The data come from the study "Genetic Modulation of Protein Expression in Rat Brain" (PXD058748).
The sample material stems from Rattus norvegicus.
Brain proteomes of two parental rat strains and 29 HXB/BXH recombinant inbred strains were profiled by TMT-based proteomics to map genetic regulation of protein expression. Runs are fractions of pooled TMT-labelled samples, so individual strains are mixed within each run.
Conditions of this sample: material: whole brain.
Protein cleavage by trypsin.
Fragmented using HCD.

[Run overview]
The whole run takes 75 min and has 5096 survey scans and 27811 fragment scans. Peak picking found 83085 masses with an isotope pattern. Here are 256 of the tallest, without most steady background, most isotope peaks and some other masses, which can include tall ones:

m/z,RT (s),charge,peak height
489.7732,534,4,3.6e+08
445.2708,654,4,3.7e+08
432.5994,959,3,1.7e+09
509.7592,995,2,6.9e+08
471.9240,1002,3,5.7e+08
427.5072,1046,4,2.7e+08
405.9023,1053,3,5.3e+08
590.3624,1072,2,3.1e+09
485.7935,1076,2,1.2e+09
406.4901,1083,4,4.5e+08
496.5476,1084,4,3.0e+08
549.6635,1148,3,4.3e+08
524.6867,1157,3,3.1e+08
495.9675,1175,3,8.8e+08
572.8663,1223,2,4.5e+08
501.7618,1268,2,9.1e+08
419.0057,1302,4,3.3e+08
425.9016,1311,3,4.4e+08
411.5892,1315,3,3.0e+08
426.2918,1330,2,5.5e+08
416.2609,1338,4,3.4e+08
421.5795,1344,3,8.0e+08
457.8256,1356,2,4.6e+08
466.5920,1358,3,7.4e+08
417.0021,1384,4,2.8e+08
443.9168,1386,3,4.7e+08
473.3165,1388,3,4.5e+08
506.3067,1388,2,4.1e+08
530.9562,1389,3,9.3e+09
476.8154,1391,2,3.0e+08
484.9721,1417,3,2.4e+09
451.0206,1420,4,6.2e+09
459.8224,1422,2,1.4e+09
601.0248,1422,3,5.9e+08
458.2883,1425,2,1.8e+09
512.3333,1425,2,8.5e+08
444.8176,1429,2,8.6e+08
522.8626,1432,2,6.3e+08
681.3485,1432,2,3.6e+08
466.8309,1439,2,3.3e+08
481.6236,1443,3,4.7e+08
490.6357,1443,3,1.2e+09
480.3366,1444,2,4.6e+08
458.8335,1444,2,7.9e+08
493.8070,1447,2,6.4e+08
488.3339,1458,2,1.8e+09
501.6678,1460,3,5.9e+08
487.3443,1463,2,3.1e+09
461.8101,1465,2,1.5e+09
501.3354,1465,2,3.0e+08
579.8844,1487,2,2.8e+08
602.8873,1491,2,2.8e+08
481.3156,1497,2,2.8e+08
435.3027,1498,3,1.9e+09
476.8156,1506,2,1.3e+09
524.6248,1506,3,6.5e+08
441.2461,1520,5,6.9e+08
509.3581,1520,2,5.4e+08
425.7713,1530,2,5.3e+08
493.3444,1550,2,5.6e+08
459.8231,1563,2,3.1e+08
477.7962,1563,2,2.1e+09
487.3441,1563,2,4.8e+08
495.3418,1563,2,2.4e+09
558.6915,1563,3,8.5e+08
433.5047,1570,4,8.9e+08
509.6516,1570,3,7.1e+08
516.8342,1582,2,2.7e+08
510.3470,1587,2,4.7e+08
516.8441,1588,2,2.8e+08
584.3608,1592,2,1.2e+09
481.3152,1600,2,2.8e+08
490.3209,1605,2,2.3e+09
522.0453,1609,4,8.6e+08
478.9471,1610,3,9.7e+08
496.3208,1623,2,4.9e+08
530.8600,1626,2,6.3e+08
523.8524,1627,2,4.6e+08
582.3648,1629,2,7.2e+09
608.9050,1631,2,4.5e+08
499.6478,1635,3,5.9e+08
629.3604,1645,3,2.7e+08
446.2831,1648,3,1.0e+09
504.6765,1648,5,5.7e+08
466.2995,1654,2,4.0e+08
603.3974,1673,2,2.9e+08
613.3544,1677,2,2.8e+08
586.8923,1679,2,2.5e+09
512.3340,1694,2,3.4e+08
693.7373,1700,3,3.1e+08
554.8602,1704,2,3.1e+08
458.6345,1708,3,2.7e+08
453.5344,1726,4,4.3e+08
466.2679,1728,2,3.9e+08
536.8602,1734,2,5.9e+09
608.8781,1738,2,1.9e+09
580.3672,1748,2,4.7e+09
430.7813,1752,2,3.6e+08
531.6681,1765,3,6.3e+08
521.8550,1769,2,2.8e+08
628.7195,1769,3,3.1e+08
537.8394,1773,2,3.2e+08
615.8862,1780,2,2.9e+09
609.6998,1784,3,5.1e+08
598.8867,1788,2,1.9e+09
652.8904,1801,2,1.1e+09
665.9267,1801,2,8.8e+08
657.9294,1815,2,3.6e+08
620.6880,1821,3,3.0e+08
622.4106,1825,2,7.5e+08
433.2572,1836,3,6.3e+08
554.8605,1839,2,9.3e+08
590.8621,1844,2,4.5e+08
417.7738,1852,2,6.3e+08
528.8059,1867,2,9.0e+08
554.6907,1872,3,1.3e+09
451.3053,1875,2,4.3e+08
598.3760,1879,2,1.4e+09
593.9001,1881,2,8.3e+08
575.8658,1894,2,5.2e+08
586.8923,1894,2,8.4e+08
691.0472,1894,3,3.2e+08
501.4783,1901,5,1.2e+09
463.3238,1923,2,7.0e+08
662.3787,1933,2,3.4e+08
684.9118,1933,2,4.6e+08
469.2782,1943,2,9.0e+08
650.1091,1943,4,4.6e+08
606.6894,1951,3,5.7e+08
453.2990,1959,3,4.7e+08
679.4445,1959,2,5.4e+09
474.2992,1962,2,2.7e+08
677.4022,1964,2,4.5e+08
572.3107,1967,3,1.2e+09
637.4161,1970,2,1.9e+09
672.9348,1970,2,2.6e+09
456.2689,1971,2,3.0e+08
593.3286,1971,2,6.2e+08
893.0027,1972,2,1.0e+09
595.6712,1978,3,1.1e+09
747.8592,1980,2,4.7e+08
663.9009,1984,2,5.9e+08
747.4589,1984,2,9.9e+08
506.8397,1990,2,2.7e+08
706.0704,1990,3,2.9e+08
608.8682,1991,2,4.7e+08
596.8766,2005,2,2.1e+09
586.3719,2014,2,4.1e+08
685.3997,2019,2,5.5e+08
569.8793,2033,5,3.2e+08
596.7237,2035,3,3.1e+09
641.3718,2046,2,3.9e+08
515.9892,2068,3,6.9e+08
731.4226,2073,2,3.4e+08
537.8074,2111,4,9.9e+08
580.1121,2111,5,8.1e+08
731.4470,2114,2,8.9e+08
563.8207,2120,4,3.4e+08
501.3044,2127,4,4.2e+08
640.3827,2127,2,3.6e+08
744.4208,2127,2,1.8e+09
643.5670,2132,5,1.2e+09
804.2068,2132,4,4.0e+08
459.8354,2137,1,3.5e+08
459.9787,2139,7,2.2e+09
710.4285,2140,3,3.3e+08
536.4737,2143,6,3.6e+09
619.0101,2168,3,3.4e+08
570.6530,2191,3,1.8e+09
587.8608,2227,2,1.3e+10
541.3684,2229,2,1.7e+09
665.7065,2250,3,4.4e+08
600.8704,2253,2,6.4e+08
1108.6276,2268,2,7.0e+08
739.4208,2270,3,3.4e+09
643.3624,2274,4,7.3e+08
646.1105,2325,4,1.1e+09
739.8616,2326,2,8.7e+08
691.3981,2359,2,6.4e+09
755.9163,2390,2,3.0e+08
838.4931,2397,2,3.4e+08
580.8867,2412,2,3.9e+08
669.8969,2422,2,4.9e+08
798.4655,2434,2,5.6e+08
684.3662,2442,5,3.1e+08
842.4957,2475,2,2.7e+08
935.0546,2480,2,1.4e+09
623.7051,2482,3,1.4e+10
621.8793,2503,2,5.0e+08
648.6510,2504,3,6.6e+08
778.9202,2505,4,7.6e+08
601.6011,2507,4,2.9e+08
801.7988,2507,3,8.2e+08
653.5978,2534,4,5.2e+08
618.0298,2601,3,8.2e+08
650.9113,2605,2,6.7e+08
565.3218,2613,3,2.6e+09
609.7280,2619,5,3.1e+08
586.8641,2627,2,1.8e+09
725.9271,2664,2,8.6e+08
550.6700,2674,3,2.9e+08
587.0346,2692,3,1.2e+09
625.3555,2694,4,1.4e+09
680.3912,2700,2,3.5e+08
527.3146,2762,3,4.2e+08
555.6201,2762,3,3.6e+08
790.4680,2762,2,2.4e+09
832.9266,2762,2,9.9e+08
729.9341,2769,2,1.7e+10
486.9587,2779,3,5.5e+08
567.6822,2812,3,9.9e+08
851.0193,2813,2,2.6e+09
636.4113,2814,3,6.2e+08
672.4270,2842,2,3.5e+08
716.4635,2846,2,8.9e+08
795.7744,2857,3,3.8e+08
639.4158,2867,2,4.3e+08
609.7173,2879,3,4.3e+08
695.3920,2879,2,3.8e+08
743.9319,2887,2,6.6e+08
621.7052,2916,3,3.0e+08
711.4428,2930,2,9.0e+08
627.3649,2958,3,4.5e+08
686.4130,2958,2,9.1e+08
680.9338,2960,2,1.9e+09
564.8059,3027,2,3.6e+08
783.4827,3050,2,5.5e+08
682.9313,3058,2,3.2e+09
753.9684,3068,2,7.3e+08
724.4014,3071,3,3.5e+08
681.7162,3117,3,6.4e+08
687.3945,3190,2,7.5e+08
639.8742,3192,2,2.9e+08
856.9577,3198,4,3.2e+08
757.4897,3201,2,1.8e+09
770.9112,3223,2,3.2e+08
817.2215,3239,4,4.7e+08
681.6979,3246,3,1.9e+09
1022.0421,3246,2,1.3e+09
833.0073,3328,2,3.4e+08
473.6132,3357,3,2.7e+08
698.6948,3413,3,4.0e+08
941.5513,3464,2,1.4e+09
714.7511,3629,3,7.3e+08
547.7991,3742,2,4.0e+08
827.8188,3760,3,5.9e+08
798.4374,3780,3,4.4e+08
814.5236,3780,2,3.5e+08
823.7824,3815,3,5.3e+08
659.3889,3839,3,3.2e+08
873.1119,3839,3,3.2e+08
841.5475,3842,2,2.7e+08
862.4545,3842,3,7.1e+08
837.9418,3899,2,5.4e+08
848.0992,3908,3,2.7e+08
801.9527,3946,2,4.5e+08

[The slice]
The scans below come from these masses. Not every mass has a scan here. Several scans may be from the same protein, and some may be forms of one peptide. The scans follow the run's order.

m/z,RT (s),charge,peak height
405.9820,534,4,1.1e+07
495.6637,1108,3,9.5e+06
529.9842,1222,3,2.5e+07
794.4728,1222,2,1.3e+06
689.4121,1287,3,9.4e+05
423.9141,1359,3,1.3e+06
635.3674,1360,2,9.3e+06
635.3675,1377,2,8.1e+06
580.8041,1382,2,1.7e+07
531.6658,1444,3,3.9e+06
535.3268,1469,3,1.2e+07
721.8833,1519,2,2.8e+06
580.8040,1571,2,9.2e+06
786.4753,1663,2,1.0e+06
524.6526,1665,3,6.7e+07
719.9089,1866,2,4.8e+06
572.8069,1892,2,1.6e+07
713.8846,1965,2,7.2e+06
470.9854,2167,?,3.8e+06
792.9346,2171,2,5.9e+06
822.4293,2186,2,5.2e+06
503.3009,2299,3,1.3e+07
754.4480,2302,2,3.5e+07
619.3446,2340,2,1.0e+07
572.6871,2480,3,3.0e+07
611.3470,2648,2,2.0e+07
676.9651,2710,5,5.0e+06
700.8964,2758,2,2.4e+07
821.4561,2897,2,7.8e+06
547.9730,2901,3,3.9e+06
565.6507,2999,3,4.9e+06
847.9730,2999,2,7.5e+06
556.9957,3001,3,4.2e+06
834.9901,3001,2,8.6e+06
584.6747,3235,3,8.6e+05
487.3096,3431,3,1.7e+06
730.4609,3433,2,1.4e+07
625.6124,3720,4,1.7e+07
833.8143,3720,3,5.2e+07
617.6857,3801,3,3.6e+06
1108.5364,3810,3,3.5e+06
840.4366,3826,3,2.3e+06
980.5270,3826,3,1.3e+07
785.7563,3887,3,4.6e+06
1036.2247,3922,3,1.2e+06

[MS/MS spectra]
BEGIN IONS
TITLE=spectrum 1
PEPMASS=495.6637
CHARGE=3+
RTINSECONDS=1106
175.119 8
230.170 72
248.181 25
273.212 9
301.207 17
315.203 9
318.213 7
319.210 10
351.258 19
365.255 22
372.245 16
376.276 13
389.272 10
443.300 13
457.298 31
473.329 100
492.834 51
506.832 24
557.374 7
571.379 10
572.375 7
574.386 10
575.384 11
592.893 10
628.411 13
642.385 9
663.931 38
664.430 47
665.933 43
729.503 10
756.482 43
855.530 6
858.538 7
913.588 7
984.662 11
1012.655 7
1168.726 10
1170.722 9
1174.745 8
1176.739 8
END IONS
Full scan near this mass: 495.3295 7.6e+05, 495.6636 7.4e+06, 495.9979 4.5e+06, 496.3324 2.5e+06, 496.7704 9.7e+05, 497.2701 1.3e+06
Explained peaks: 473.329 y2, 230.170 tag ion, 756.482 y5, 457.298 b5++, 506.832 b6++, 365.255 b3++, 301.207 b1, 372.245 b2, 376.276 y1, 984.662 a6, 592.893 y7++, 729.503 b3, 273.212 a1, 557.374 y6++, 1012.655 b6, 913.588 b5
Proposed sequence: (+229.16)-AAK(+229.16)PSVPK(+229.16)
Posterior probability: 99%
Source protein: H1.10 linker histone (H1f10, D3ZIX4)

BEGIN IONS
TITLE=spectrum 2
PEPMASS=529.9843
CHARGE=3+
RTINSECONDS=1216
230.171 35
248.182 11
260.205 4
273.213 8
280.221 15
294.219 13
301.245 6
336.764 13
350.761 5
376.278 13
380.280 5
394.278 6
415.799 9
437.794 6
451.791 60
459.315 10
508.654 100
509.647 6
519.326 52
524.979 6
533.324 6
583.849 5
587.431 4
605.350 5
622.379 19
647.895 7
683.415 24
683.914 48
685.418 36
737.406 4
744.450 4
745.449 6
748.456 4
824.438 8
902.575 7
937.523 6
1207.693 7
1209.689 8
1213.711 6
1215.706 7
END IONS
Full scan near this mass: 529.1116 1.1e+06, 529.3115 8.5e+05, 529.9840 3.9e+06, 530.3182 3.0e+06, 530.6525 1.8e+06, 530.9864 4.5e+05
Explained peaks: 508.654 p-CH4SO+++, 451.791 b4++, 230.171 tag ion, 622.379 y3-CH4SO, 294.219 b1++, 376.278 y1, 459.315 y2-CH4SO, 824.438 y5-CH4SO, 902.575 b4, 394.278 b3++, 937.523 y6-CH4SO, 533.324 b5++, 350.761 b2++, 737.406 y4-CH4SO, 587.431 b1
Proposed sequence: (+229.16)-K(+229.16)ISDYM(+15.99)K(+229.16)
Posterior probability: 99%
Source protein: Glutathione S-transferase Mu 7 (Gstm7, P08009) (or a close relative)

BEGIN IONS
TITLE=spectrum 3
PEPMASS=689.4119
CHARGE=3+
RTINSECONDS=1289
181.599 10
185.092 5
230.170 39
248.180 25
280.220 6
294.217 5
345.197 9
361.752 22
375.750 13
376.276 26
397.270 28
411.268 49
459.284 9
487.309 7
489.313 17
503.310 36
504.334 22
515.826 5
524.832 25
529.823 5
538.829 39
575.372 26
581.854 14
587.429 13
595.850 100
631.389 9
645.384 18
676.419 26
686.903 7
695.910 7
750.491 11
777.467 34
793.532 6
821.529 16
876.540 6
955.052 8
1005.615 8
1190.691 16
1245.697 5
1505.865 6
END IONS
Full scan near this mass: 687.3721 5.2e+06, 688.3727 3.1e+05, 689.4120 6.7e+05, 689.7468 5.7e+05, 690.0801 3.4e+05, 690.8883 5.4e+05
Explained peaks: 595.850 b7++, 411.268 b3++, 230.170 tag ion, 538.829 b6++, 503.310 b5++, 777.467 y5, 376.276 y1, 575.372 y3, 676.419 y4, 504.334 y2, 645.384 b8++, 821.529 b3, 1190.691 b7, 375.750 b2++, 587.429 b1, 750.491 b2, 1005.615 b5, 487.309 y2-NH3, 686.903 b9-H2O++, 695.910 b9++, 793.532 a3, 876.540 y6, 294.217 b1++, 1245.697 y10, 185.092 internal PS, 529.823 b6-H2O++
Proposed sequence: (+229.16)-K(+229.16)YAPSANVTTAQK(+229.16)
Posterior probability: 99%
Source protein: Tyrosyl-DNA phosphodiesterase 1 (Tdp1, Q4G056)

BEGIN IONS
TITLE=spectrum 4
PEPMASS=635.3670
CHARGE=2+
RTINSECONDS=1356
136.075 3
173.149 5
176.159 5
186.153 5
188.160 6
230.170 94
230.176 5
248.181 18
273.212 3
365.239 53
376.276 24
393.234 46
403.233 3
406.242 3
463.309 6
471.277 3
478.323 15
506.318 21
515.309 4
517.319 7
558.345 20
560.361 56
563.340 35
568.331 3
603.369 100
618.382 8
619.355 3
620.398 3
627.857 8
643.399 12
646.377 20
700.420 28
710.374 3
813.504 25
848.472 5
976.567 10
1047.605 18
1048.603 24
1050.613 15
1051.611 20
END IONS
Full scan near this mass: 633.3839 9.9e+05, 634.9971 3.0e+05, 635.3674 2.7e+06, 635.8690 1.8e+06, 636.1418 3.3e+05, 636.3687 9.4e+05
Explained peaks: 603.369 p-CH4SO++, 230.170 tag ion, 560.361 y3, 365.239 a1, 393.234 b1, 563.340 b3, 700.420 y5-CH4SO, 813.504 y6-CH4SO, 376.276 y1, 506.318 b2, 646.377 b4-CH4SO, 478.323 a2, 643.399 y4-CH4SO, 463.309 y2, 136.075 immonium Y, 710.374 b4
Proposed sequence: (+229.16)-YLGM(+15.99)PSK(+229.16)
Posterior probability: 99%
Source protein: Inactive dipeptidyl peptidase 10 (Dpp10, Q6Q629)

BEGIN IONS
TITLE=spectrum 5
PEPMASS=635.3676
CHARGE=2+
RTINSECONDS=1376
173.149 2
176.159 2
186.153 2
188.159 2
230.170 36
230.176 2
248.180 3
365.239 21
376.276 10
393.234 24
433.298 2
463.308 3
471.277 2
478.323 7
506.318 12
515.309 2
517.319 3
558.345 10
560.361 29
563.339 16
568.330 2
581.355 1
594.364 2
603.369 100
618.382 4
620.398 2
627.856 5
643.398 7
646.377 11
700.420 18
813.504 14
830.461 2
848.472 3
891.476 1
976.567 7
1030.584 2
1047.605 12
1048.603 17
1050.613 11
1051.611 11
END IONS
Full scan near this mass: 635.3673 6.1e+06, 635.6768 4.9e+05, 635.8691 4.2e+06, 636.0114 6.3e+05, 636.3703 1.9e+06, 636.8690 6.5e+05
Same precursor as scan 4 and at about the same time. Recurring here: scan 4's b1, b2, b3, y1, y2 and y3.
Explained peaks: 603.369 p-CH4SO++, 230.170 tag ion, 560.361 y3, 393.234 b1, 365.239 a1, 700.420 y5-CH4SO, 563.339 b3, 813.504 y6-CH4SO, 506.318 b2, 646.377 b4-CH4SO, 376.276 y1, 643.398 y4-CH4SO, 478.323 a2, 463.308 y2, 830.461 b6-CH4SO
Proposed sequence: (+229.16)-YLGM(+15.99)PSK(+229.16)
Posterior probability: 99%
Source protein: Inactive dipeptidyl peptidase 10 (Dpp10, Q6Q629)

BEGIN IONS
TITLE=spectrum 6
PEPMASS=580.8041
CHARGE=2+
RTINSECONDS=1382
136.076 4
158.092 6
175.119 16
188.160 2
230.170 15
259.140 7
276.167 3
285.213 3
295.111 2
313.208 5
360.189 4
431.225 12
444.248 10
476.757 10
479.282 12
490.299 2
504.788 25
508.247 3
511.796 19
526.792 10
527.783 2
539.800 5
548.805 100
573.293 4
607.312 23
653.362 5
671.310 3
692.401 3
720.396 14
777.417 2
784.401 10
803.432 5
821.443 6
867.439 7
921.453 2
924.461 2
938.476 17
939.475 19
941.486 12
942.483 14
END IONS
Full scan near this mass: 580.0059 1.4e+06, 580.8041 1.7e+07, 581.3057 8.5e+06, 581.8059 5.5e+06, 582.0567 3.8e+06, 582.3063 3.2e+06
Explained peaks: 548.805 p-CH4SO++, 607.312 b3-CH4SO, 175.119 y1, 230.170 tag ion, 720.396 b4-CH4SO, 784.401 b4, 444.248 b2-CH4SO, 867.439 b5-H2O, 259.140 y2-NH3, 821.443 b5-CH4SO, 158.092 y1-NH3, 653.362 y5, 360.189 y3-NH3, 136.076 immonium Y, 671.310 b3, 276.167 y2, 508.247 b2, 490.299 y4
Proposed sequence: (+229.16)-M(+15.99)MYLTTR
Posterior probability: 65%
Runners-up: (+229.16)-MM(+15.99)YLTTR (prob. 35%)
Positional isomers that this scan does not fully resolve.
Source protein: Protein associated with LIN7 2, MAGUK p55 family member (Pals2, B5DFE0)

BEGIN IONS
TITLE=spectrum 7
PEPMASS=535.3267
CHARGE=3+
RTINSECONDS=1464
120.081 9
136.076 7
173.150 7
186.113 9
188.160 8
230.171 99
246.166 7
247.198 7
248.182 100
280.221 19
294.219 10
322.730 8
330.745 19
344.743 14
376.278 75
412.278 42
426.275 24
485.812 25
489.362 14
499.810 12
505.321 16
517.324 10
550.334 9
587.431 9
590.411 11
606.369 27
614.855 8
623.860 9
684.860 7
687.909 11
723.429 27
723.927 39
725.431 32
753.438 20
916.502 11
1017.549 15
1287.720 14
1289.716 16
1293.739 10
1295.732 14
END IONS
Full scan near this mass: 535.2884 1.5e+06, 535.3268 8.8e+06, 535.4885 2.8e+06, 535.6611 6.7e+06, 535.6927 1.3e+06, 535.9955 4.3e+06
Explained peaks: 230.171 tag ion, 376.278 y1, 606.369 y3, 426.275 b3++, 753.438 y4, 505.321 y2, 1017.549 y6, 344.743 b2++, 499.810 b4++, 916.502 y5, 294.219 b1++, 120.081 immonium F, 550.334 b5++, 587.431 b1, 614.855 b6++, 136.076 immonium Y
Proposed sequence: (+229.16)-K(+229.16)TYFTEK(+229.16)
Posterior probability: 99%
Source protein: Neuronal calcium sensor 1 (Ncs1, P62168)

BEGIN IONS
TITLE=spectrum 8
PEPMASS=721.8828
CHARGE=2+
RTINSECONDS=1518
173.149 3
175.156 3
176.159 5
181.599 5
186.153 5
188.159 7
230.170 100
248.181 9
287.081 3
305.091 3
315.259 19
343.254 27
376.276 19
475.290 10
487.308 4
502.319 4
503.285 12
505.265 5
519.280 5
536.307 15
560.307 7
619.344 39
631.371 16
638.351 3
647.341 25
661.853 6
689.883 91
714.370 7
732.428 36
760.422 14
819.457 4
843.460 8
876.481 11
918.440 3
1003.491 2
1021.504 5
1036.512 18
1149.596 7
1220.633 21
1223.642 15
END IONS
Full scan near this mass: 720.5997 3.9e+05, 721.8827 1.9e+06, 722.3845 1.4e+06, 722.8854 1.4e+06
Explained peaks: 230.170 tag ion, 689.883 p-CH4SO++, 619.344 a4, 732.428 a5, 343.254 b1, 647.341 b4, 376.276 y1, 315.259 a1, 1036.512 y7-CH4SO, 536.307 y2, 760.422 b5, 503.285 b2, 876.481 y6-CH4SO, 475.290 a2, 843.460 b6-CH4SO, 560.307 b3, 519.280 y2-NH3, 819.457 y5-CH4SO, 305.091 internal C(+57.02)GS, 287.081 internal C(+57.02)GS-H2O, 1003.491 b7-CH4SO
Proposed sequence: (+229.16)-LC(+57.02)GSIM(+15.99)C(+57.02)K(+229.16)
Posterior probability: 99%
Source protein: Rabenosyn, RAB effector (Rbsn, D3ZL11)

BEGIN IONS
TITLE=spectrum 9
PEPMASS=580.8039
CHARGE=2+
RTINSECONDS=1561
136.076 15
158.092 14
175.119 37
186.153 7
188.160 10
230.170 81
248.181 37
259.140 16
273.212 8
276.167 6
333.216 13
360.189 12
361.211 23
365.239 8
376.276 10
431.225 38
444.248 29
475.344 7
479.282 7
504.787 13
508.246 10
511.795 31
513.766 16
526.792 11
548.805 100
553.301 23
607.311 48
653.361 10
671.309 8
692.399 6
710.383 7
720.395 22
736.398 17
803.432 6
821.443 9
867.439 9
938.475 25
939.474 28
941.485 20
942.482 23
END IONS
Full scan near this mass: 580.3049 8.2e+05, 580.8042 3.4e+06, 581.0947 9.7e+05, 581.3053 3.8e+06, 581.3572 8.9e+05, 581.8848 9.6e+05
Explained peaks: 548.805 p-CH4SO++, 230.170 tag ion, 607.311 b3-CH4SO, 175.119 y1, 444.248 b2-CH4SO, 361.211 b1, 720.395 b4-CH4SO, 736.398 y6-CH4SO, 259.140 y2-NH3, 136.076 immonium Y, 158.092 y1-NH3, 333.216 a1, 360.189 y3-NH3, 653.361 y5, 508.246 b2, 821.443 b5-CH4SO, 671.309 b3, 276.167 y2
Proposed sequence: (+229.16)-MM(+15.99)YLTTR
Posterior probability: 98%
Source protein: Protein associated with LIN7 2, MAGUK p55 family member (Pals2, B5DFE0)

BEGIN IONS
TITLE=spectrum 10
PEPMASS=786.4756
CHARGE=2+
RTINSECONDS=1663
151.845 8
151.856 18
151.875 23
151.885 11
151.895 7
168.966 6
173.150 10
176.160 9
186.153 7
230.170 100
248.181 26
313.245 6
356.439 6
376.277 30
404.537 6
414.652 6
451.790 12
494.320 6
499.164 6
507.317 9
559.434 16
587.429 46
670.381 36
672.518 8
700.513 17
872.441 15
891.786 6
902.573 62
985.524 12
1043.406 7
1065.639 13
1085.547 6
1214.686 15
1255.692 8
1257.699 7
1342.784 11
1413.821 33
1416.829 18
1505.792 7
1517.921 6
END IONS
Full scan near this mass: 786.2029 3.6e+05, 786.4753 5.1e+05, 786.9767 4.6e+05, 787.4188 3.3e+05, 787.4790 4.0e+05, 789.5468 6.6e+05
Compared with scan 2, the neutral mass is about 15.99 Da lighter. Recurring here: that scan's b1, b4, b4++ and y1.
Explained peaks: 230.170 tag ion, 902.573 b4, 587.429 b1, 670.381 y3, 376.277 y1, 700.513 b2, 559.434 a1, 872.441 y5, 1065.639 b5, 985.524 y6, 451.790 b4++, 507.317 y2, 672.518 a2
Proposed sequence: (+229.16)-K(+229.16)ISDYMK(+229.16)
Posterior probability: 95%
Source protein: Glutathione S-transferase Mu 7 (Gstm7, P08009) (or a close relative)

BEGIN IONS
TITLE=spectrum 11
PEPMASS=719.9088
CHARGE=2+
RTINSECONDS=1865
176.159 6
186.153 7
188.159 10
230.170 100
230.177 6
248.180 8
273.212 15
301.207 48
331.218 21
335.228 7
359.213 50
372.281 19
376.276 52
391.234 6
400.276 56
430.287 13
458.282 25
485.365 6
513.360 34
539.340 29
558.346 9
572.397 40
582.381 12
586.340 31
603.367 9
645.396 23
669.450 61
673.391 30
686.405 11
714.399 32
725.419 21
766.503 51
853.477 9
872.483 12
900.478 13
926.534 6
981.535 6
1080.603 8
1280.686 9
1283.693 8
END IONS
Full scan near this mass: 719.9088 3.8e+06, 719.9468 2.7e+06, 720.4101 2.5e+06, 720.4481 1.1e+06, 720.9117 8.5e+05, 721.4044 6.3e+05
Explained peaks: 230.170 tag ion, 376.276 y1, 359.213 b1, 714.399 b4, 586.340 b3, 539.340 y2, 458.282 b2, 331.218 a1, 725.419 y3, 430.287 a2, 900.478 b5, 872.483 a5, 686.405 a4, 853.477 y4, 558.346 a3, 1080.603 y6, 981.535 y5
Proposed sequence: (+229.16)-EVQQWYK(+229.16)
Posterior probability: 99%
Source protein: Neuronal calcium sensor 1 (Ncs1, P62168)
Probably mixed in: (+229.16)-AVLC(+57.02)PPPVK(+229.16), 2+, precursor 719.95. Ions: 400.276 b2, 513.360 b3, 572.397 y3, 669.450 y4, 673.391 b4, 766.503 y5, 926.534 y6

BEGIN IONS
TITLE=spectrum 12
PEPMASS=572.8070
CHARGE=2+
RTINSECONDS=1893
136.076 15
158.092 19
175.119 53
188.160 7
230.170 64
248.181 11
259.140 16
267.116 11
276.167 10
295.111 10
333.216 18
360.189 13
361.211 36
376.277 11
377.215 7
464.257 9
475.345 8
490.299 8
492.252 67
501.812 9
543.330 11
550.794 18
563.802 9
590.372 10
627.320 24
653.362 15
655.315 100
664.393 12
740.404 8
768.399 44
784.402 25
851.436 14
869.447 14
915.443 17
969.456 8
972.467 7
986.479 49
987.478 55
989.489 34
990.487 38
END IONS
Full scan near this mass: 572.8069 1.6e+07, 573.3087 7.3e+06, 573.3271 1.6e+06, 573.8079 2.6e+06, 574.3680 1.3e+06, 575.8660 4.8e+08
Relative to scan 9, the neutral mass is about 15.99 Da lighter. Shared peaks include scan 9's b1, y1, y2 and y5. Shifted by that mass: that scan's b2 to 492.252, b3 to 655.315.
Explained peaks: 655.315 b3, 492.252 b2, 230.170 tag ion, 175.119 y1, 768.399 b4, 361.211 b1, 784.402 y6, 627.320 a3, 158.092 y1-NH3, 333.216 a1, 259.140 y2-NH3, 136.076 immonium Y, 653.362 y5, 851.436 b5-H2O, 869.447 b5, 360.189 y3-NH3, 267.116 internal MY-CO, 276.167 y2, 295.111 internal MY, 464.257 a2, 563.802 p-H2O++, 740.404 a4, 490.299 y4, 377.215 y3
Proposed sequence: (+229.16)-MMYLTTR
Posterior probability: 99%
Source protein: Protein associated with LIN7 2, MAGUK p55 family member (Pals2, B5DFE0)

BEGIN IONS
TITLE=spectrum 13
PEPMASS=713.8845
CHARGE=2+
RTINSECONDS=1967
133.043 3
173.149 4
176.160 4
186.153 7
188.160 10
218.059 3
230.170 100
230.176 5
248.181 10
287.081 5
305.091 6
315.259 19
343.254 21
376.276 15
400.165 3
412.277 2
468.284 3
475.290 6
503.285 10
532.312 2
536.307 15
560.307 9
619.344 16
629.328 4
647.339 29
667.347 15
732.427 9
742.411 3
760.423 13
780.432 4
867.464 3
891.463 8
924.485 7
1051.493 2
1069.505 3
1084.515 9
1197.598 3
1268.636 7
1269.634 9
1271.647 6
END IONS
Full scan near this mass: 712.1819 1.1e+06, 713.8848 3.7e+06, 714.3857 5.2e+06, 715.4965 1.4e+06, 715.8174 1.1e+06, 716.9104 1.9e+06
Relative to scan 8, this peptide measures about 16.00 Da lighter. Shared peaks include that scan's b1, b2, b3, b4, b5, y1 and y2.
Explained peaks: 230.170 tag ion, 647.339 b4, 343.254 b1, 315.259 a1, 619.344 a4, 376.276 y1, 536.307 y2, 667.347 y3, 760.423 b5, 503.285 b2, 1084.515 y7, 732.427 a5, 560.307 b3, 891.463 b6, 924.485 y6, 475.290 a2, 305.091 internal C(+57.02)GS, 287.081 internal C(+57.02)GS-H2O, 629.328 b4-H2O, 780.432 y4, 867.464 y5, 218.059 internal C(+57.02)G, 742.411 b5-H2O, 133.043 immonium C(cam), 532.312 a3, 1051.493 b7
Proposed sequence: (+229.16)-LC(+57.02)GSIMC(+57.02)K(+229.16)
Posterior probability: 99%
Source protein: Rabenosyn, RAB effector (Rbsn, D3ZL11)

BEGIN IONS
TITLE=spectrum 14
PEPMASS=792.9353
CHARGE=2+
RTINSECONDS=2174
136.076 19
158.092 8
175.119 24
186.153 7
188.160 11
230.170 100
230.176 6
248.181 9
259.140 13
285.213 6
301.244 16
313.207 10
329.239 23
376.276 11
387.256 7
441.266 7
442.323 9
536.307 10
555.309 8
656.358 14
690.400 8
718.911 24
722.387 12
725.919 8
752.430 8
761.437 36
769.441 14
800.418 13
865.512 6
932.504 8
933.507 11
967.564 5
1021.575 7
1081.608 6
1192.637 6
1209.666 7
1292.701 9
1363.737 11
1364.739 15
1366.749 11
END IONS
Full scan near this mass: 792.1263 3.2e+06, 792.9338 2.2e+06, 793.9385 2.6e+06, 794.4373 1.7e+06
Explained peaks: 230.170 tag ion, 175.119 y1, 136.076 immonium Y, 769.441 b5-CH4SO, 656.358 b4-CH4SO, 259.140 y2-NH3, 1292.701 b9-NH3, 158.092 y1-NH3, 932.504 b6-CH4SO, 555.309 b3-CH4SO, 752.430 y6, 441.266 b2-CH4SO, 865.512 y7
Proposed sequence: (+229.16)-M(+15.99)QNTLYLSLTR
Posterior probability: 90%
Source protein: Leucine-rich repeat LGI family, member 2 (Lgi2, B5DF14)

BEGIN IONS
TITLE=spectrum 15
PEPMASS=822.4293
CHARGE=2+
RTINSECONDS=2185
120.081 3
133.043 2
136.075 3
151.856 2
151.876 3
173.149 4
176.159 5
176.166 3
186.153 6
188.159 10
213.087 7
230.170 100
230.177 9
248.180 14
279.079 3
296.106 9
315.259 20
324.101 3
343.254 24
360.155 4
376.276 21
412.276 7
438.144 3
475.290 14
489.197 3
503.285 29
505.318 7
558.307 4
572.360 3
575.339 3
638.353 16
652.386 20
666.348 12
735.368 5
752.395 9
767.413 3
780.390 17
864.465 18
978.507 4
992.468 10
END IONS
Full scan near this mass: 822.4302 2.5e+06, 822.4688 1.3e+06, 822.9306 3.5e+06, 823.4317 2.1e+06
Explained peaks: 230.170 tag ion, 503.285 b2, 343.254 b1, 376.276 y1, 652.386 y3, 315.259 a1, 864.465 y5, 780.390 b4, 638.353 a3, 475.290 a2, 666.348 b3, 992.468 b6, 752.395 a4, 296.106 internal C(+57.02)Y-CO, 213.087 internal PD, 505.318 y2, 360.155 internal PDF, 978.507 y6, 438.144 internal C(+57.02)YN, 324.101 internal C(+57.02)Y, 767.413 y4, 489.197 internal PDFE, 120.081 immonium F, 136.075 immonium Y, 133.043 immonium C(cam)
Proposed sequence: (+229.16)-LC(+57.02)YNPDFEK(+229.16)
Posterior probability: 99%
Source protein: Glutathione S-transferase Mu 7 (Gstm7, P08009) (or a close relative)

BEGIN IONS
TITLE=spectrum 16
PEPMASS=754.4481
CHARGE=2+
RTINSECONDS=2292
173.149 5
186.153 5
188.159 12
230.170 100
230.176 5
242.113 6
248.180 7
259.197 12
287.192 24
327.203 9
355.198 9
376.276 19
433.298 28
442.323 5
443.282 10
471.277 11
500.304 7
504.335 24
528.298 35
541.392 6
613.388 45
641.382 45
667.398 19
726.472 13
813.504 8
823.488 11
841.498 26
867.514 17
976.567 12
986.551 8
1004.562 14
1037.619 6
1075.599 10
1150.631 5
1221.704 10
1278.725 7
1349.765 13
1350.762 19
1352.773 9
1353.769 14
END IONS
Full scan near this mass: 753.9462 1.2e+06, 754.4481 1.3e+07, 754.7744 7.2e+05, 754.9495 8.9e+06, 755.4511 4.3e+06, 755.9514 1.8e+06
Explained peaks: 230.170 tag ion, 613.388 a5, 641.382 b5, 528.298 b4, 433.298 y2, 841.498 b7, 504.335 y3, 287.192 b1, 667.398 y4, 376.276 y1, 867.514 y6, 1004.562 b8, 976.567 a8, 259.197 a1, 471.277 b3, 823.488 b7-H2O, 1221.704 y10, 1075.599 b9, 443.282 a3, 355.198 internal PSGL, 813.504 a7, 986.551 b8-H2O, 500.304 a4, 242.113 internal PSG, 1037.619 y8
Proposed sequence: (+229.16)-GPSGLLSYAGK(+229.16)
Posterior probability: 99%
Source protein: NADH-cytochrome b5 reductase 1 (Cyb5r1, Q5EB81)

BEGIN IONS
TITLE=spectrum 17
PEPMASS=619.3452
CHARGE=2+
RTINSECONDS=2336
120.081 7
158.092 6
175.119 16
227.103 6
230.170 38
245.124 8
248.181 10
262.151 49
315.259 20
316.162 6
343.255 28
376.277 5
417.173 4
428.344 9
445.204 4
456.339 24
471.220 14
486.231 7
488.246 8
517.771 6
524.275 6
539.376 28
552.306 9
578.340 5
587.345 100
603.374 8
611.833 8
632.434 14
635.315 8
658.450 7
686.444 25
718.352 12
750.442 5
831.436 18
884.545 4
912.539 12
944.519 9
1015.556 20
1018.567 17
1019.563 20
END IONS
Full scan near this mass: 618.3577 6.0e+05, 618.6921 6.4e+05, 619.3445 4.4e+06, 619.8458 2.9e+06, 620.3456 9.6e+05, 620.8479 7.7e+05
Explained peaks: 587.345 p-CH4SO++, 262.151 y2, 230.170 tag ion, 539.376 b3-CH4SO, 343.255 b1, 686.444 b4-CH4SO, 456.339 b2, 315.259 a1, 831.436 y7-CH4SO, 175.119 y1, 471.220 y4-NH3, 718.352 y6-CH4SO, 912.539 b6-CH4SO, 428.344 a2, 245.124 y2-NH3, 603.374 b3, 635.315 y5, 488.246 y4, 120.081 immonium F, 158.092 y1-NH3, 750.442 b4
Proposed sequence: (+229.16)-LLM(+15.99)FPESR
Posterior probability: 99%
Source protein: Exocyst complex component 8 (Exoc8, O54924)

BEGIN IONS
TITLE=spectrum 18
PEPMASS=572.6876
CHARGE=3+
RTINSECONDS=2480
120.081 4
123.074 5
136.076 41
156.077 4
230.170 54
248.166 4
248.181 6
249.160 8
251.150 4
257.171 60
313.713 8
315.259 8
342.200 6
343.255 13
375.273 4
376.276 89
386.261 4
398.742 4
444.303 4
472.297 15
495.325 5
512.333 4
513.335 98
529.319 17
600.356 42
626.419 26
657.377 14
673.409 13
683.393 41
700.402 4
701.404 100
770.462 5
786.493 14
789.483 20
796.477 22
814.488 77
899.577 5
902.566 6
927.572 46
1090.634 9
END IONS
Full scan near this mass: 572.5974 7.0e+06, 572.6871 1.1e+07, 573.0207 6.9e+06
Explained peaks: 701.404 b5, 513.335 y2, 376.276 y1, 814.488 b6, 257.171 y2++, 230.170 tag ion, 927.572 b7, 600.356 b4, 136.076 immonium Y, 683.393 b5-H2O, 626.419 y3, 796.477 b6-H2O, 789.483 y4, 529.319 b3, 472.297 b2, 786.493 a6, 343.255 b1, 673.409 a5, 1090.634 b8, 315.259 a1, 313.713 y3++, 902.566 y5, 495.325 y2-H2O, 899.577 a7, 444.303 a2, 251.150 internal IH
Proposed sequence: (+229.16)-IEGATLLYIHK(+229.16)
Posterior probability: 99%
Source protein: Exocyst complex component 8 (Exoc8, O54924)

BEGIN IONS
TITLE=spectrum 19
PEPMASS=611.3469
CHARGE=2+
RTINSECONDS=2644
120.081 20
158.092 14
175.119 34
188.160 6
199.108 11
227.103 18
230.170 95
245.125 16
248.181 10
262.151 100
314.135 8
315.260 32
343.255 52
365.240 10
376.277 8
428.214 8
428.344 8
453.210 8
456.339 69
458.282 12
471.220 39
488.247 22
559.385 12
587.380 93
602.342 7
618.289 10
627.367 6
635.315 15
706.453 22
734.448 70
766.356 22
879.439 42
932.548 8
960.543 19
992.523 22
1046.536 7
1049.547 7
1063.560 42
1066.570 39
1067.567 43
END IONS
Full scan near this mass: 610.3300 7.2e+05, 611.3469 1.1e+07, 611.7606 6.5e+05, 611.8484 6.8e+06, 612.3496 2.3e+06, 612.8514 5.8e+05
Against scan 17, the neutral mass is about 16.00 Da lighter. Shared peaks include that scan's b1, b2, y1, y2, y4 and y5. Shifted by that mass: scan 17's b3 to 587.380, b4 to 734.448.
Explained peaks: 262.151 y2, 230.170 tag ion, 587.380 b3, 734.448 b4, 456.339 b2, 343.255 b1, 879.439 y7, 471.220 y4-NH3, 175.119 y1, 315.260 a1, 488.247 y4, 766.356 y6, 706.453 a4, 120.081 immonium F, 960.543 b6, 227.103 internal PE, 245.125 y2-NH3, 635.315 y5, 158.092 y1-NH3, 559.385 a3, 199.108 internal PE-CO, 618.289 y5-NH3, 314.135 internal PES, 428.344 a2, 932.548 a6, 602.342 p-H2O++
Proposed sequence: (+229.16)-LLMFPESR
Posterior probability: 99%
Source protein: Exocyst complex component 8 (Exoc8, O54924)

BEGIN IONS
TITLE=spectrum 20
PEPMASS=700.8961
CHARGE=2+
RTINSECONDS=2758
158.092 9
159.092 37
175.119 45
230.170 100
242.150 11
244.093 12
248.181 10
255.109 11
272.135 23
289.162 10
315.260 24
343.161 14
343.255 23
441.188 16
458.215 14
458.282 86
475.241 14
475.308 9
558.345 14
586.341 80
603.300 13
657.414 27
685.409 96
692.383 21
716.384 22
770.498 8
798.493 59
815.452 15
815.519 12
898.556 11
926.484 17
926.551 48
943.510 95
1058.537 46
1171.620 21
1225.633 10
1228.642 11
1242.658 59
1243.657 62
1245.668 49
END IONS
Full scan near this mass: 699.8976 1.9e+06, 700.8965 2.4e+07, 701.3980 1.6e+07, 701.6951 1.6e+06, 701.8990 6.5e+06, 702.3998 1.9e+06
Explained peaks: 230.170 tag ion, 685.409 b4, 943.510 y7, 458.282 b2, 586.341 b3, 798.493 b5, 926.551 b6, 1058.537 y8, 175.119 y1, 159.092 immonium W, 657.414 a4, 315.260 a1, 272.135 y2-NH3, 343.255 b1, 716.384 y5, 692.383 p-NH3++, 926.484 y7-NH3, 815.452 y6, 475.241 y3, 558.345 a3, 343.161 internal DQV, 458.215 y3-NH3, 603.300 y4, 244.093 internal DQ, 898.556 a6, 242.150 internal LQ, 289.162 y2, 158.092 y1-NH3, 770.498 a5
Proposed sequence: (+229.16)-LDQVLQWNR
Posterior probability: 99%
Source protein: Extended synaptotagmin-1 (Esyt1, Q9Z1X1)

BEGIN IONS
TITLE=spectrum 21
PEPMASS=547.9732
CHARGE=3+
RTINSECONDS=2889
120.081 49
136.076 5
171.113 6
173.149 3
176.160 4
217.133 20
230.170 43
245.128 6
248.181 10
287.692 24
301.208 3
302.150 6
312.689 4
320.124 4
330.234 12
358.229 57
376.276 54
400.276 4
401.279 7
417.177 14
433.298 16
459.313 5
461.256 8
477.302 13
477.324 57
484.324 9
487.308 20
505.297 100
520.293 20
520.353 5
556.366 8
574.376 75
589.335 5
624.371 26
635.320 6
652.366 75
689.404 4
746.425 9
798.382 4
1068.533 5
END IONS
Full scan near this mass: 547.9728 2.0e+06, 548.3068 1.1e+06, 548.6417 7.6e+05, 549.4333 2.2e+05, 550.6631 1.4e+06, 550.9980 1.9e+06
Explained peaks: 505.297 b2, 574.376 y3, 652.366 b3, 477.324 y2, 358.229 b1, 376.276 y1, 120.081 immonium F, 230.170 tag ion, 624.371 a3, 287.692 y3++, 217.133 internal FP-CO, 417.177 internal PFGD, 477.302 a2, 330.234 a1, 746.425 y5, 556.366 y3-H2O, 302.150 internal PFG, 245.128 internal FP, 459.313 y2-H2O, 1068.533 b7, 320.124 internal FGD, 689.404 y4
Proposed sequence: (+229.16)-QFFPFGDPTK(+229.16)
Posterior probability: 99%
Source protein: Neuronal calcium sensor 1 (Ncs1, P62168)

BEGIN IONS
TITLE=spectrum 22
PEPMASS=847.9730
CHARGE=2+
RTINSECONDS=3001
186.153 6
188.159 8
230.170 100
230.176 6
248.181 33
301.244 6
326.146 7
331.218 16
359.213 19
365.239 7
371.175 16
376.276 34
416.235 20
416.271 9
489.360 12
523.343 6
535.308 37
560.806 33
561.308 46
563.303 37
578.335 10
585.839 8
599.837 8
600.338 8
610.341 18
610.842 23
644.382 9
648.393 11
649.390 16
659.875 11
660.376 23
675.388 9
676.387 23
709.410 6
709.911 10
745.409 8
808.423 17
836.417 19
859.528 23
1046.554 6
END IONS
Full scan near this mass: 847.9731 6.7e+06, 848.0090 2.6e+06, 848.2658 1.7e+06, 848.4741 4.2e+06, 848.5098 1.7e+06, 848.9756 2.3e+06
Explained peaks: 230.170 tag ion, 535.308 a3, 563.303 b3, 376.276 y1, 676.387 b4, 859.528 y5, 416.235 b2, 359.213 b1, 836.417 b5, 808.423 a5, 371.175 internal LC(+57.02)P, 649.390 y3, 331.218 a1, 489.360 y2, 648.393 a4, 1046.554 b7
Proposed sequence: (+229.16)-EGFLC(+57.02)PLC(+57.02)LK(+229.16)
Posterior probability: 99%
Source protein: Rabenosyn, RAB effector (Rbsn, D3ZL11)

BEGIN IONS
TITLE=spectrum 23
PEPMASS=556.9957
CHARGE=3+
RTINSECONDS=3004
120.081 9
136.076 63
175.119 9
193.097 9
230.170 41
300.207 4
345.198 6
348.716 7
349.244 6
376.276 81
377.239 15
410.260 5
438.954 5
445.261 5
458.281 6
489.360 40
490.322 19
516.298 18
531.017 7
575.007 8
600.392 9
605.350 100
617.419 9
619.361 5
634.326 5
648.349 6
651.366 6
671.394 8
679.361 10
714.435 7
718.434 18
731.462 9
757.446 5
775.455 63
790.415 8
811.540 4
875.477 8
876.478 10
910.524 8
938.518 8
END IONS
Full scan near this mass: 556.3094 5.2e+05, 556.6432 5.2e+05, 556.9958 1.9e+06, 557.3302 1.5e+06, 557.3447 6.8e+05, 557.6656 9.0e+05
Explained peaks: 605.350 b3, 376.276 y1, 136.076 immonium Y, 775.455 b5, 230.170 tag ion, 489.360 y2, 490.322 b2, 718.434 b4, 377.239 b1, 731.462 y4, 120.081 immonium F, 617.419 y3, 600.392 y3-NH3, 910.524 a6, 938.518 b6, 714.435 y4-NH3, 349.244 a1, 757.446 b5-H2O
Proposed sequence: (+229.16)-FLDIGYNQLK(+229.16)
Posterior probability: 99%
Source protein: Leucine-rich repeat transmembrane neuronal protein 1 (Lrrtm1, D4A6D8)

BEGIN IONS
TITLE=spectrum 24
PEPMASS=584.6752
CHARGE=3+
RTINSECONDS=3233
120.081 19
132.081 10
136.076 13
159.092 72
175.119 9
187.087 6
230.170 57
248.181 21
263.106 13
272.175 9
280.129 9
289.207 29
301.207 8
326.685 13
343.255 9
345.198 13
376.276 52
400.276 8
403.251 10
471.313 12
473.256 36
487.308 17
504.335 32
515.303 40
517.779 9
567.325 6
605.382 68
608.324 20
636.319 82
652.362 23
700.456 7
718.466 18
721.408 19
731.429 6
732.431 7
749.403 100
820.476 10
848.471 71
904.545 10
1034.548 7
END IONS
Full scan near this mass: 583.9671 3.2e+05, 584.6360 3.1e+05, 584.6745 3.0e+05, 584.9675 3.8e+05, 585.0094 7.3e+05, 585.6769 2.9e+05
Explained peaks: 749.403 b4, 636.319 b3, 159.092 immonium W, 848.471 b5, 605.382 y3, 230.170 tag ion, 376.276 y1, 473.256 b2, 504.335 y2, 608.324 a3, 721.408 a4, 718.466 y4, 487.308 y2-NH3, 345.198 b1, 136.076 immonium Y, 820.476 a5, 904.545 y5, 1034.548 b6, 700.456 y4-H2O
Proposed sequence: (+229.16)-DQYLVWLTQK(+229.16)
Posterior probability: 99%
Source protein: Phosphatidylinositol 3-kinase regulatory subunit beta (Pik3r2, Q63788)

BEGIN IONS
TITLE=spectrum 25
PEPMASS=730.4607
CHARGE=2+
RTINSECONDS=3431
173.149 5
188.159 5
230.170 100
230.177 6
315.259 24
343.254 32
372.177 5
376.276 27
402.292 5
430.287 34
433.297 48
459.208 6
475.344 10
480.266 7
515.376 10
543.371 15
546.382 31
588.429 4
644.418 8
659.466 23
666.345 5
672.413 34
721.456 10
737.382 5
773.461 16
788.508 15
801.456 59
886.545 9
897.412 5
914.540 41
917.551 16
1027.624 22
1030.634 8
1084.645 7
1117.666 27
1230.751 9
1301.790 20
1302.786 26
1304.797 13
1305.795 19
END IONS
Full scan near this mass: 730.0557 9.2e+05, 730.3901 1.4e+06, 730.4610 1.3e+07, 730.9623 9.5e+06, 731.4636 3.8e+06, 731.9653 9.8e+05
Explained peaks: 230.170 tag ion, 801.456 b5, 433.297 y2, 914.540 b6, 430.287 b2, 672.413 b4, 343.254 b1, 546.382 y3, 376.276 y1, 1117.666 y8, 315.259 a1, 659.466 y4, 1027.624 b7, 917.551 y6, 773.461 a5, 788.508 y5, 543.371 b3, 721.456 p-H2O++, 515.376 a3, 886.545 a6, 644.418 a4, 1030.634 y7, 1084.645 b8, 459.208 internal SLEE, 372.177 internal LEE, 402.292 a2
Proposed sequence: (+229.16)-LSLEELLGK(+229.16)
Posterior probability: 99%
Source protein: Inactive dipeptidyl peptidase 10 (Dpp10, Q6Q629)

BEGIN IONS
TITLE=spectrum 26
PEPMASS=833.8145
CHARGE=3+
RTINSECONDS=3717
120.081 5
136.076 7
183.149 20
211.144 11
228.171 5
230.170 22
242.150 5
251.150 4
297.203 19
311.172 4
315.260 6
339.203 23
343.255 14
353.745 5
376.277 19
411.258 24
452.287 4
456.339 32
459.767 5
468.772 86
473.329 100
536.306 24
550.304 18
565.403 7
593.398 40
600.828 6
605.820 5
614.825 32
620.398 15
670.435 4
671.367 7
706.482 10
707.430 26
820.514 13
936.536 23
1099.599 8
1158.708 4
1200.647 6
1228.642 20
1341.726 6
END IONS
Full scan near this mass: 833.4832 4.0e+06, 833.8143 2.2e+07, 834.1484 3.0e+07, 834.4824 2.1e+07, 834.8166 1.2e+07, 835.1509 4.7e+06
Explained peaks: 473.329 y2, 468.772 b6++, 593.398 b3, 614.825 b8++, 456.339 b2, 707.430 y4, 411.258 b5++, 339.203 internal PLQ, 936.536 b6, 230.170 tag ion, 1228.642 b8, 183.149 internal LP-CO, 376.277 y1, 297.203 b3++, 550.304 b7++, 620.398 y3, 343.255 b1, 820.514 y5, 211.144 internal LP, 706.482 b4, 1099.599 b7, 565.403 a3, 671.367 b9++, 136.076 immonium Y, 1341.726 b9, 1200.647 a8, 315.260 a1, 353.745 b4++, 120.081 immonium F, 242.150 internal LQ, 459.767 b6-H2O++, 605.820 b8-H2O++, 1158.708 y8, 452.287 internal LPLQ, 251.150 internal LH
Proposed sequence: (+229.16)-ILHIDDYELPLQLSFPK(+229.16)
Posterior probability: 99%
Source protein: Inactive dipeptidyl peptidase 10 (Dpp10, Q6Q629)

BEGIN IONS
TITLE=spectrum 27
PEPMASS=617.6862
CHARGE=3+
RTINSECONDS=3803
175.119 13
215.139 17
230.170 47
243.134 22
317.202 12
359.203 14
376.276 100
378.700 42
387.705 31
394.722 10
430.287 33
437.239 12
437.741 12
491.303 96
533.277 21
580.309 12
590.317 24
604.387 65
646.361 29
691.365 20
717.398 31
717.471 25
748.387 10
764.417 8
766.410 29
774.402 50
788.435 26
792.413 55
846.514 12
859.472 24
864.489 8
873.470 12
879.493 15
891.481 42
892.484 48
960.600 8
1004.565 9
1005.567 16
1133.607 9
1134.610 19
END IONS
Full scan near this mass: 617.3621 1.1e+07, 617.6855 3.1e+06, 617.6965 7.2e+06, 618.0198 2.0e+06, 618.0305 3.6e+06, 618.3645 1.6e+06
Explained peaks: 230.170 tag ion, 717.398 b5, 766.410 y6, 646.361 b4, 788.435 b6, 859.472 b7, 533.277 b3, 879.493 y7, 175.119 y1, 580.309 y4, 317.202 b1
Proposed sequence: (+229.16)-SSELAAALLSVYLER
Posterior probability: 99%
Source protein: Extended synaptotagmin-1 (Esyt1, Q9Z1X1)

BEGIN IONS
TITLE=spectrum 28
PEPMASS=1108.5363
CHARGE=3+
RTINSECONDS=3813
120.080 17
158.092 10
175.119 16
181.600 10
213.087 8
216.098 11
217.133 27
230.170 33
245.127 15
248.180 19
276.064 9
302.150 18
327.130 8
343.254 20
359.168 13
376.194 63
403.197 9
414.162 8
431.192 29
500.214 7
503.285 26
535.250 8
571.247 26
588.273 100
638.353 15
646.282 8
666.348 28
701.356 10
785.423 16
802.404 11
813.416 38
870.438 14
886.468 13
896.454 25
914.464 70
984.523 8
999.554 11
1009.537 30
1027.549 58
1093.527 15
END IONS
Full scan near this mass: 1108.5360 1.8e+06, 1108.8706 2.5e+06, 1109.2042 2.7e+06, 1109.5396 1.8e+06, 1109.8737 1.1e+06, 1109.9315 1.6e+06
Explained peaks: 588.273 y5, 914.464 b5, 376.194 y3, 1027.549 b6, 813.416 b4, 230.170 tag ion, 1009.537 b6-H2O, 431.192 internal PFGE, 666.348 b3, 503.285 b2, 571.247 y5-NH3, 896.454 b5-H2O, 343.254 b1, 302.150 internal PFG, 120.080 immonium F, 785.423 a4, 175.119 y1, 245.127 y2-NH3, 1093.527 y10, 638.353 a3, 359.168 y3-NH3, 886.468 a5, 802.404 y7, 216.098 internal SQ, 999.554 a6, 158.092 y1-NH3, 701.356 y6, 276.064 internal C(+57.02)D, 213.087 internal PD, 646.282 internal PFGESQ, 327.130 internal PDN, 414.162 internal PDNS
Proposed sequence: (+229.16)-LC(+57.02)YFTLPFGESQVAIC(+57.02)DGSFTIPDNSR
Posterior probability: 90%
Source protein: AP2-associated protein kinase 1 (Aak1, P0C1X8)

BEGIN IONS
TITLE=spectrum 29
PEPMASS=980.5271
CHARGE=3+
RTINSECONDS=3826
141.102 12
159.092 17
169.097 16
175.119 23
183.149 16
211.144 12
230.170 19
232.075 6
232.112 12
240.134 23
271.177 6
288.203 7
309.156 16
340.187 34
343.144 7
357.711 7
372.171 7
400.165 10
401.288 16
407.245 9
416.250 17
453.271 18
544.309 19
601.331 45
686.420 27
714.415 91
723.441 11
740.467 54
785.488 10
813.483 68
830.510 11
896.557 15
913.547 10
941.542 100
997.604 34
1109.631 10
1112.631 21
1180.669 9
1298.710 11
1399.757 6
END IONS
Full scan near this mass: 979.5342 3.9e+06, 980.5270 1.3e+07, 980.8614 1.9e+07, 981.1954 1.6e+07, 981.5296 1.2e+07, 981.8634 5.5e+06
Explained peaks: 941.542 b6, 714.415 b4, 813.483 b5, 740.467 y6, 601.331 b3, 997.604 y9, 340.187 internal PLE, 686.420 a4, 175.119 y1, 240.134 internal PAA, 1112.631 y10, 544.309 b2, 230.170 tag ion, 453.271 internal PLEL, 159.092 immonium W, 416.250 b1, 169.097 internal PA, 401.288 y3, 183.149 internal PL-CO, 896.557 y8, 141.102 internal PA-CO, 211.144 internal PL, 1298.710 y11, 723.441 y6-NH3, 785.488 a5, 1109.631 b8, 913.547 a6, 400.165 internal PAAC(+57.02), 1180.669 b9, 288.203 y2, 271.177 y2-NH3, 232.075 internal AC(+57.02), 1399.757 y12
Proposed sequence: (+229.16)-WQGLVQPAAC(+57.02)VTTWDTGVPLELLR
Posterior probability: 99%
Source protein: 2-oxoadipate dehydrogenase complex component E1 (Dhtkd1, Q4KLP0)

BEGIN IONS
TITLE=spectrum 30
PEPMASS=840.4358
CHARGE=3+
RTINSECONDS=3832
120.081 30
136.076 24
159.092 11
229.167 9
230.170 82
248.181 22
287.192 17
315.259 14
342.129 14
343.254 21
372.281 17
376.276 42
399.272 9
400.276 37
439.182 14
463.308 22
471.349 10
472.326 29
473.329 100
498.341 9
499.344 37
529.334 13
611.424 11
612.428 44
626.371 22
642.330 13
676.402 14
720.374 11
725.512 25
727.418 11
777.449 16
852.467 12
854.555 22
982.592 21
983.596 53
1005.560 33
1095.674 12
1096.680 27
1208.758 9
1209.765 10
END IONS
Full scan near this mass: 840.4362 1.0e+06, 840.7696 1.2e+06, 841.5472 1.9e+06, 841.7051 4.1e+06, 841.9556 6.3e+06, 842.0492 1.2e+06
Explained peaks: 230.170 tag ion, 376.276 y1, 1005.560 b6, 120.081 immonium F, 136.076 immonium Y, 626.371 y3, 463.308 y2, 343.254 b1, 777.449 b4, 439.182 internal PPED, 315.259 a1, 676.402 b3, 342.129 internal PED, 529.334 b2, 159.092 immonium W, 727.418 y4
Proposed sequence: (+229.16)-LWFTLDYPPEDWTYSK(+229.16)
Posterior probability: 99%
Source protein: NADH-cytochrome b5 reductase 1 (Cyb5r1, Q5EB81)

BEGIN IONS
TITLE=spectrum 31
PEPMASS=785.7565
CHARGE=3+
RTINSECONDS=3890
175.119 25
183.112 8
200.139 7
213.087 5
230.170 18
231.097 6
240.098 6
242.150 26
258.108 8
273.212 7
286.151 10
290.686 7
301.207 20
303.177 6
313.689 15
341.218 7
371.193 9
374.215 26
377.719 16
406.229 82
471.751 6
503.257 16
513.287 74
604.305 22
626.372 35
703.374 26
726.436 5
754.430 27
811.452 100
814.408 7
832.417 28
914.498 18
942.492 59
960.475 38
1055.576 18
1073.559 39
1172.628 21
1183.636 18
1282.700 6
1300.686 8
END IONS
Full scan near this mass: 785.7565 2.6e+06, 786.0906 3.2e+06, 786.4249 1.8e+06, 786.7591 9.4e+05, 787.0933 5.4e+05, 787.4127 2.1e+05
Explained peaks: 811.452 b6, 513.287 b3, 942.492 b7, 1073.559 y9, 960.475 y8, 626.372 b4, 832.417 y7, 754.430 b5, 703.374 y6, 242.150 internal LQ, 374.215 y3, 175.119 y1, 604.305 y5, 1172.628 y10, 301.207 b1, 914.498 a7, 230.170 tag ion, 1055.576 b8, 1183.636 b9, 503.257 y4, 286.151 y2-NH3, 371.193 internal LQE, 1300.686 y11, 258.108 internal QE, 341.218 internal LQV, 814.408 y7-H2O, 273.212 a1, 240.098 internal QE-H2O, 231.097 internal TE, 1282.700 b10, 303.177 y2, 726.436 a5, 213.087 internal PD
Proposed sequence: (+229.16)-APDLQGMLQVLQEVTEAQR
Posterior probability: 99%
Source protein: Similar to 9230105E10Rik protein (Trim5, F7FKX1)

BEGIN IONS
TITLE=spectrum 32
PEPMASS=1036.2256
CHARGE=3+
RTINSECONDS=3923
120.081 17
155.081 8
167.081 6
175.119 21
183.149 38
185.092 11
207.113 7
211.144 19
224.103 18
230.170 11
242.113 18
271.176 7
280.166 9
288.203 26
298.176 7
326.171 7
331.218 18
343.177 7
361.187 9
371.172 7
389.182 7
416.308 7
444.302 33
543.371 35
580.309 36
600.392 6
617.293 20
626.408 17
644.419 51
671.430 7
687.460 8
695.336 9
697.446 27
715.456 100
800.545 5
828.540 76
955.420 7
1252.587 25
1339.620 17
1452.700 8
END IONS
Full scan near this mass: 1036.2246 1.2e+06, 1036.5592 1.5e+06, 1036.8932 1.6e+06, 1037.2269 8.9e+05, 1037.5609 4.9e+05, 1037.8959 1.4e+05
Explained peaks: 715.456 b5, 828.540 b6, 644.419 b4, 183.149 internal LP-CO, 580.309 y4, 543.371 b3, 444.302 b2, 697.446 b5-H2O, 288.203 y2, 1252.587 y10, 175.119 y1, 617.293 internal PGSFLD, 211.144 internal LP, 242.113 internal PGS, 331.218 b1, 224.103 internal PGS-H2O, 1339.620 y11, 120.081 immonium F, 626.408 b4-H2O, 185.092 internal SP, 230.170 tag ion, 280.166 internal LSP-H2O, 695.336 y5, 155.081 internal PG, 1452.700 y12, 687.460 a5, 298.176 internal LSP, 955.420 y7, 389.182 internal PGSF, 326.171 internal LDP, 271.176 y2-NH3, 416.308 a2, 167.081 internal SP-H2O, 800.545 a6
Proposed sequence: (+229.16)-TIVTALPGSFLDPLLSPSLMEDYELR
Posterior probability: 99%
Source protein: EFR3 homolog A (Efr3a, A0ABK0LXL3)

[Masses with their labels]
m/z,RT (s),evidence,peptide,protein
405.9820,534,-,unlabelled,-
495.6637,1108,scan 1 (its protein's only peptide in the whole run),(+229.16)-AAK(+229.16)PSVPK(+229.16),H1f10 (rests on one peptide)
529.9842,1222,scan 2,(+229.16)-K(+229.16)ISDYM(+15.99)K(+229.16),Gstm7 (or a close relative)
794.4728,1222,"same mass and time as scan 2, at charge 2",(+229.16)-K(+229.16)ISDYM(+15.99)K(+229.16),Gstm7 (or a close relative)
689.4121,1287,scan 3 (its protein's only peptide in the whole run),(+229.16)-K(+229.16)YAPSANVTTAQK(+229.16),Tdp1 (rests on one peptide)
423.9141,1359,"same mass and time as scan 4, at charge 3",(+229.16)-YLGM(+15.99)PSK(+229.16),Dpp10
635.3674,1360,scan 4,(+229.16)-YLGM(+15.99)PSK(+229.16),Dpp10
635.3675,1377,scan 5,(+229.16)-YLGM(+15.99)PSK(+229.16),Dpp10
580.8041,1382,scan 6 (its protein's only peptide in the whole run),(+229.16)-M(+15.99)MYLTTR (site uncertain),Pals2 (rests on one peptide)
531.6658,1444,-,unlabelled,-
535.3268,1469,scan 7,(+229.16)-K(+229.16)TYFTEK(+229.16),Ncs1
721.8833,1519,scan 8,(+229.16)-LC(+57.02)GSIM(+15.99)C(+57.02)K(+229.16),Rbsn
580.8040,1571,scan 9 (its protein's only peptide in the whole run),(+229.16)-MM(+15.99)YLTTR,Pals2 (rests on one peptide)
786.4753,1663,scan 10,(+229.16)-K(+229.16)ISDYMK(+229.16),Gstm7 (or a close relative)
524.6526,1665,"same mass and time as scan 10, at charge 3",(+229.16)-K(+229.16)ISDYMK(+229.16),Gstm7 (or a close relative)
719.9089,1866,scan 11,(+229.16)-EVQQWYK(+229.16),Ncs1
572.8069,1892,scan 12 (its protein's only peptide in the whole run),(+229.16)-MMYLTTR,Pals2 (rests on one peptide)
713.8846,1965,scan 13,(+229.16)-LC(+57.02)GSIMC(+57.02)K(+229.16),Rbsn
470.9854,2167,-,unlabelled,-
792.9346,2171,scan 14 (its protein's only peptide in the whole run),(+229.16)-M(+15.99)QNTLYLSLTR,Lgi2 (rests on one peptide)
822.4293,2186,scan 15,(+229.16)-LC(+57.02)YNPDFEK(+229.16),Gstm7 (or a close relative)
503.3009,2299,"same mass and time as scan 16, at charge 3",(+229.16)-GPSGLLSYAGK(+229.16),Cyb5r1
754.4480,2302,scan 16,(+229.16)-GPSGLLSYAGK(+229.16),Cyb5r1
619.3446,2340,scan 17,(+229.16)-LLM(+15.99)FPESR,Exoc8
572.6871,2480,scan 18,(+229.16)-IEGATLLYIHK(+229.16),Exoc8
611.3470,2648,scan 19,(+229.16)-LLMFPESR,Exoc8
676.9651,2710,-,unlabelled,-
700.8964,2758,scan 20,(+229.16)-LDQVLQWNR,Esyt1
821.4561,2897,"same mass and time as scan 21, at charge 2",(+229.16)-QFFPFGDPTK(+229.16),Ncs1
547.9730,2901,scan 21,(+229.16)-QFFPFGDPTK(+229.16),Ncs1
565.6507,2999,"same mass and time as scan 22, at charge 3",(+229.16)-EGFLC(+57.02)PLC(+57.02)LK(+229.16),Rbsn
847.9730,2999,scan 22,(+229.16)-EGFLC(+57.02)PLC(+57.02)LK(+229.16),Rbsn
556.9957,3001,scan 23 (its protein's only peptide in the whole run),(+229.16)-FLDIGYNQLK(+229.16),Lrrtm1 (rests on one peptide)
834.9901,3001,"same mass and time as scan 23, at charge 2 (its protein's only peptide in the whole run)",(+229.16)-FLDIGYNQLK(+229.16),Lrrtm1 (rests on one peptide)
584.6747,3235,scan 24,(+229.16)-DQYLVWLTQK(+229.16),Pik3r2
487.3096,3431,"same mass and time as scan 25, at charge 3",(+229.16)-LSLEELLGK(+229.16),Dpp10
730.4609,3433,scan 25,(+229.16)-LSLEELLGK(+229.16),Dpp10
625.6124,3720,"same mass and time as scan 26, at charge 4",(+229.16)-ILHIDDYELPLQLSFPK(+229.16),Dpp10
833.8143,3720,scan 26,(+229.16)-ILHIDDYELPLQLSFPK(+229.16),Dpp10
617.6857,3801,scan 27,(+229.16)-SSELAAALLSVYLER,Esyt1
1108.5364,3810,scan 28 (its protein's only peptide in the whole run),(+229.16)-LC(+57.02)YFTLPFGESQVAIC(+57.02)DGSFTIPDNSR,Aak1 (rests on one peptide)
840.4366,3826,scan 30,(+229.16)-LWFTLDYPPEDWTYSK(+229.16),Cyb5r1
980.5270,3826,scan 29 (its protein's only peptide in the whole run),(+229.16)-WQGLVQPAAC(+57.02)VTTWDTGVPLELLR,Dhtkd1 (rests on one peptide)
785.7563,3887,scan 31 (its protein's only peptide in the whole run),(+229.16)-APDLQGMLQVLQEVTEAQR,Trim5 (rests on one peptide)
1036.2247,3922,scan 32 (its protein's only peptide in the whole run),(+229.16)-TIVTALPGSFLDPLLSPSLMEDYELR,Efr3a (rests on one peptide)

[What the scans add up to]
- Scans 2, 10 and 15: 2 peptides of Glutathione S-transferase Mu 7 (Gstm7, P08009). These scans cover residues 114-122 and 193-199 of its 218 residues. Each could also come from a close relative.
- Scans 4, 5, 25 and 26: 3 peptides of Inactive dipeptidyl peptidase 10 (Dpp10, Q6Q629). These scans cover residues 69-77, 537-553 and 691-697 of its 796 residues.
- Scans 7, 11 and 21: 3 peptides of Neuronal calcium sensor 1 (Ncs1, P62168). These scans cover residues 19-32 and 54-63 of its 190 residues.
- Scans 8, 13 and 22: 2 peptides of Rabenosyn, RAB effector (Rbsn, D3ZL11). These scans cover residues 12-21 and 180-187 of its 783 residues.
- Scans 16 and 30: 2 peptides of NADH-cytochrome b5 reductase 1 (Cyb5r1, Q5EB81). These scans cover residues 148-158 and 239-254 of its 305 residues.
- Scans 17, 18 and 19: 2 peptides of Exocyst complex component 8 (Exoc8, O54924). These scans cover residues 244-251 and 439-449 of its 716 residues.
- Scans 20 and 27: 2 peptides of Extended synaptotagmin-1 (Esyt1, Q9Z1X1). These scans cover residues 450-458 and 781-795 of its 1088 residues.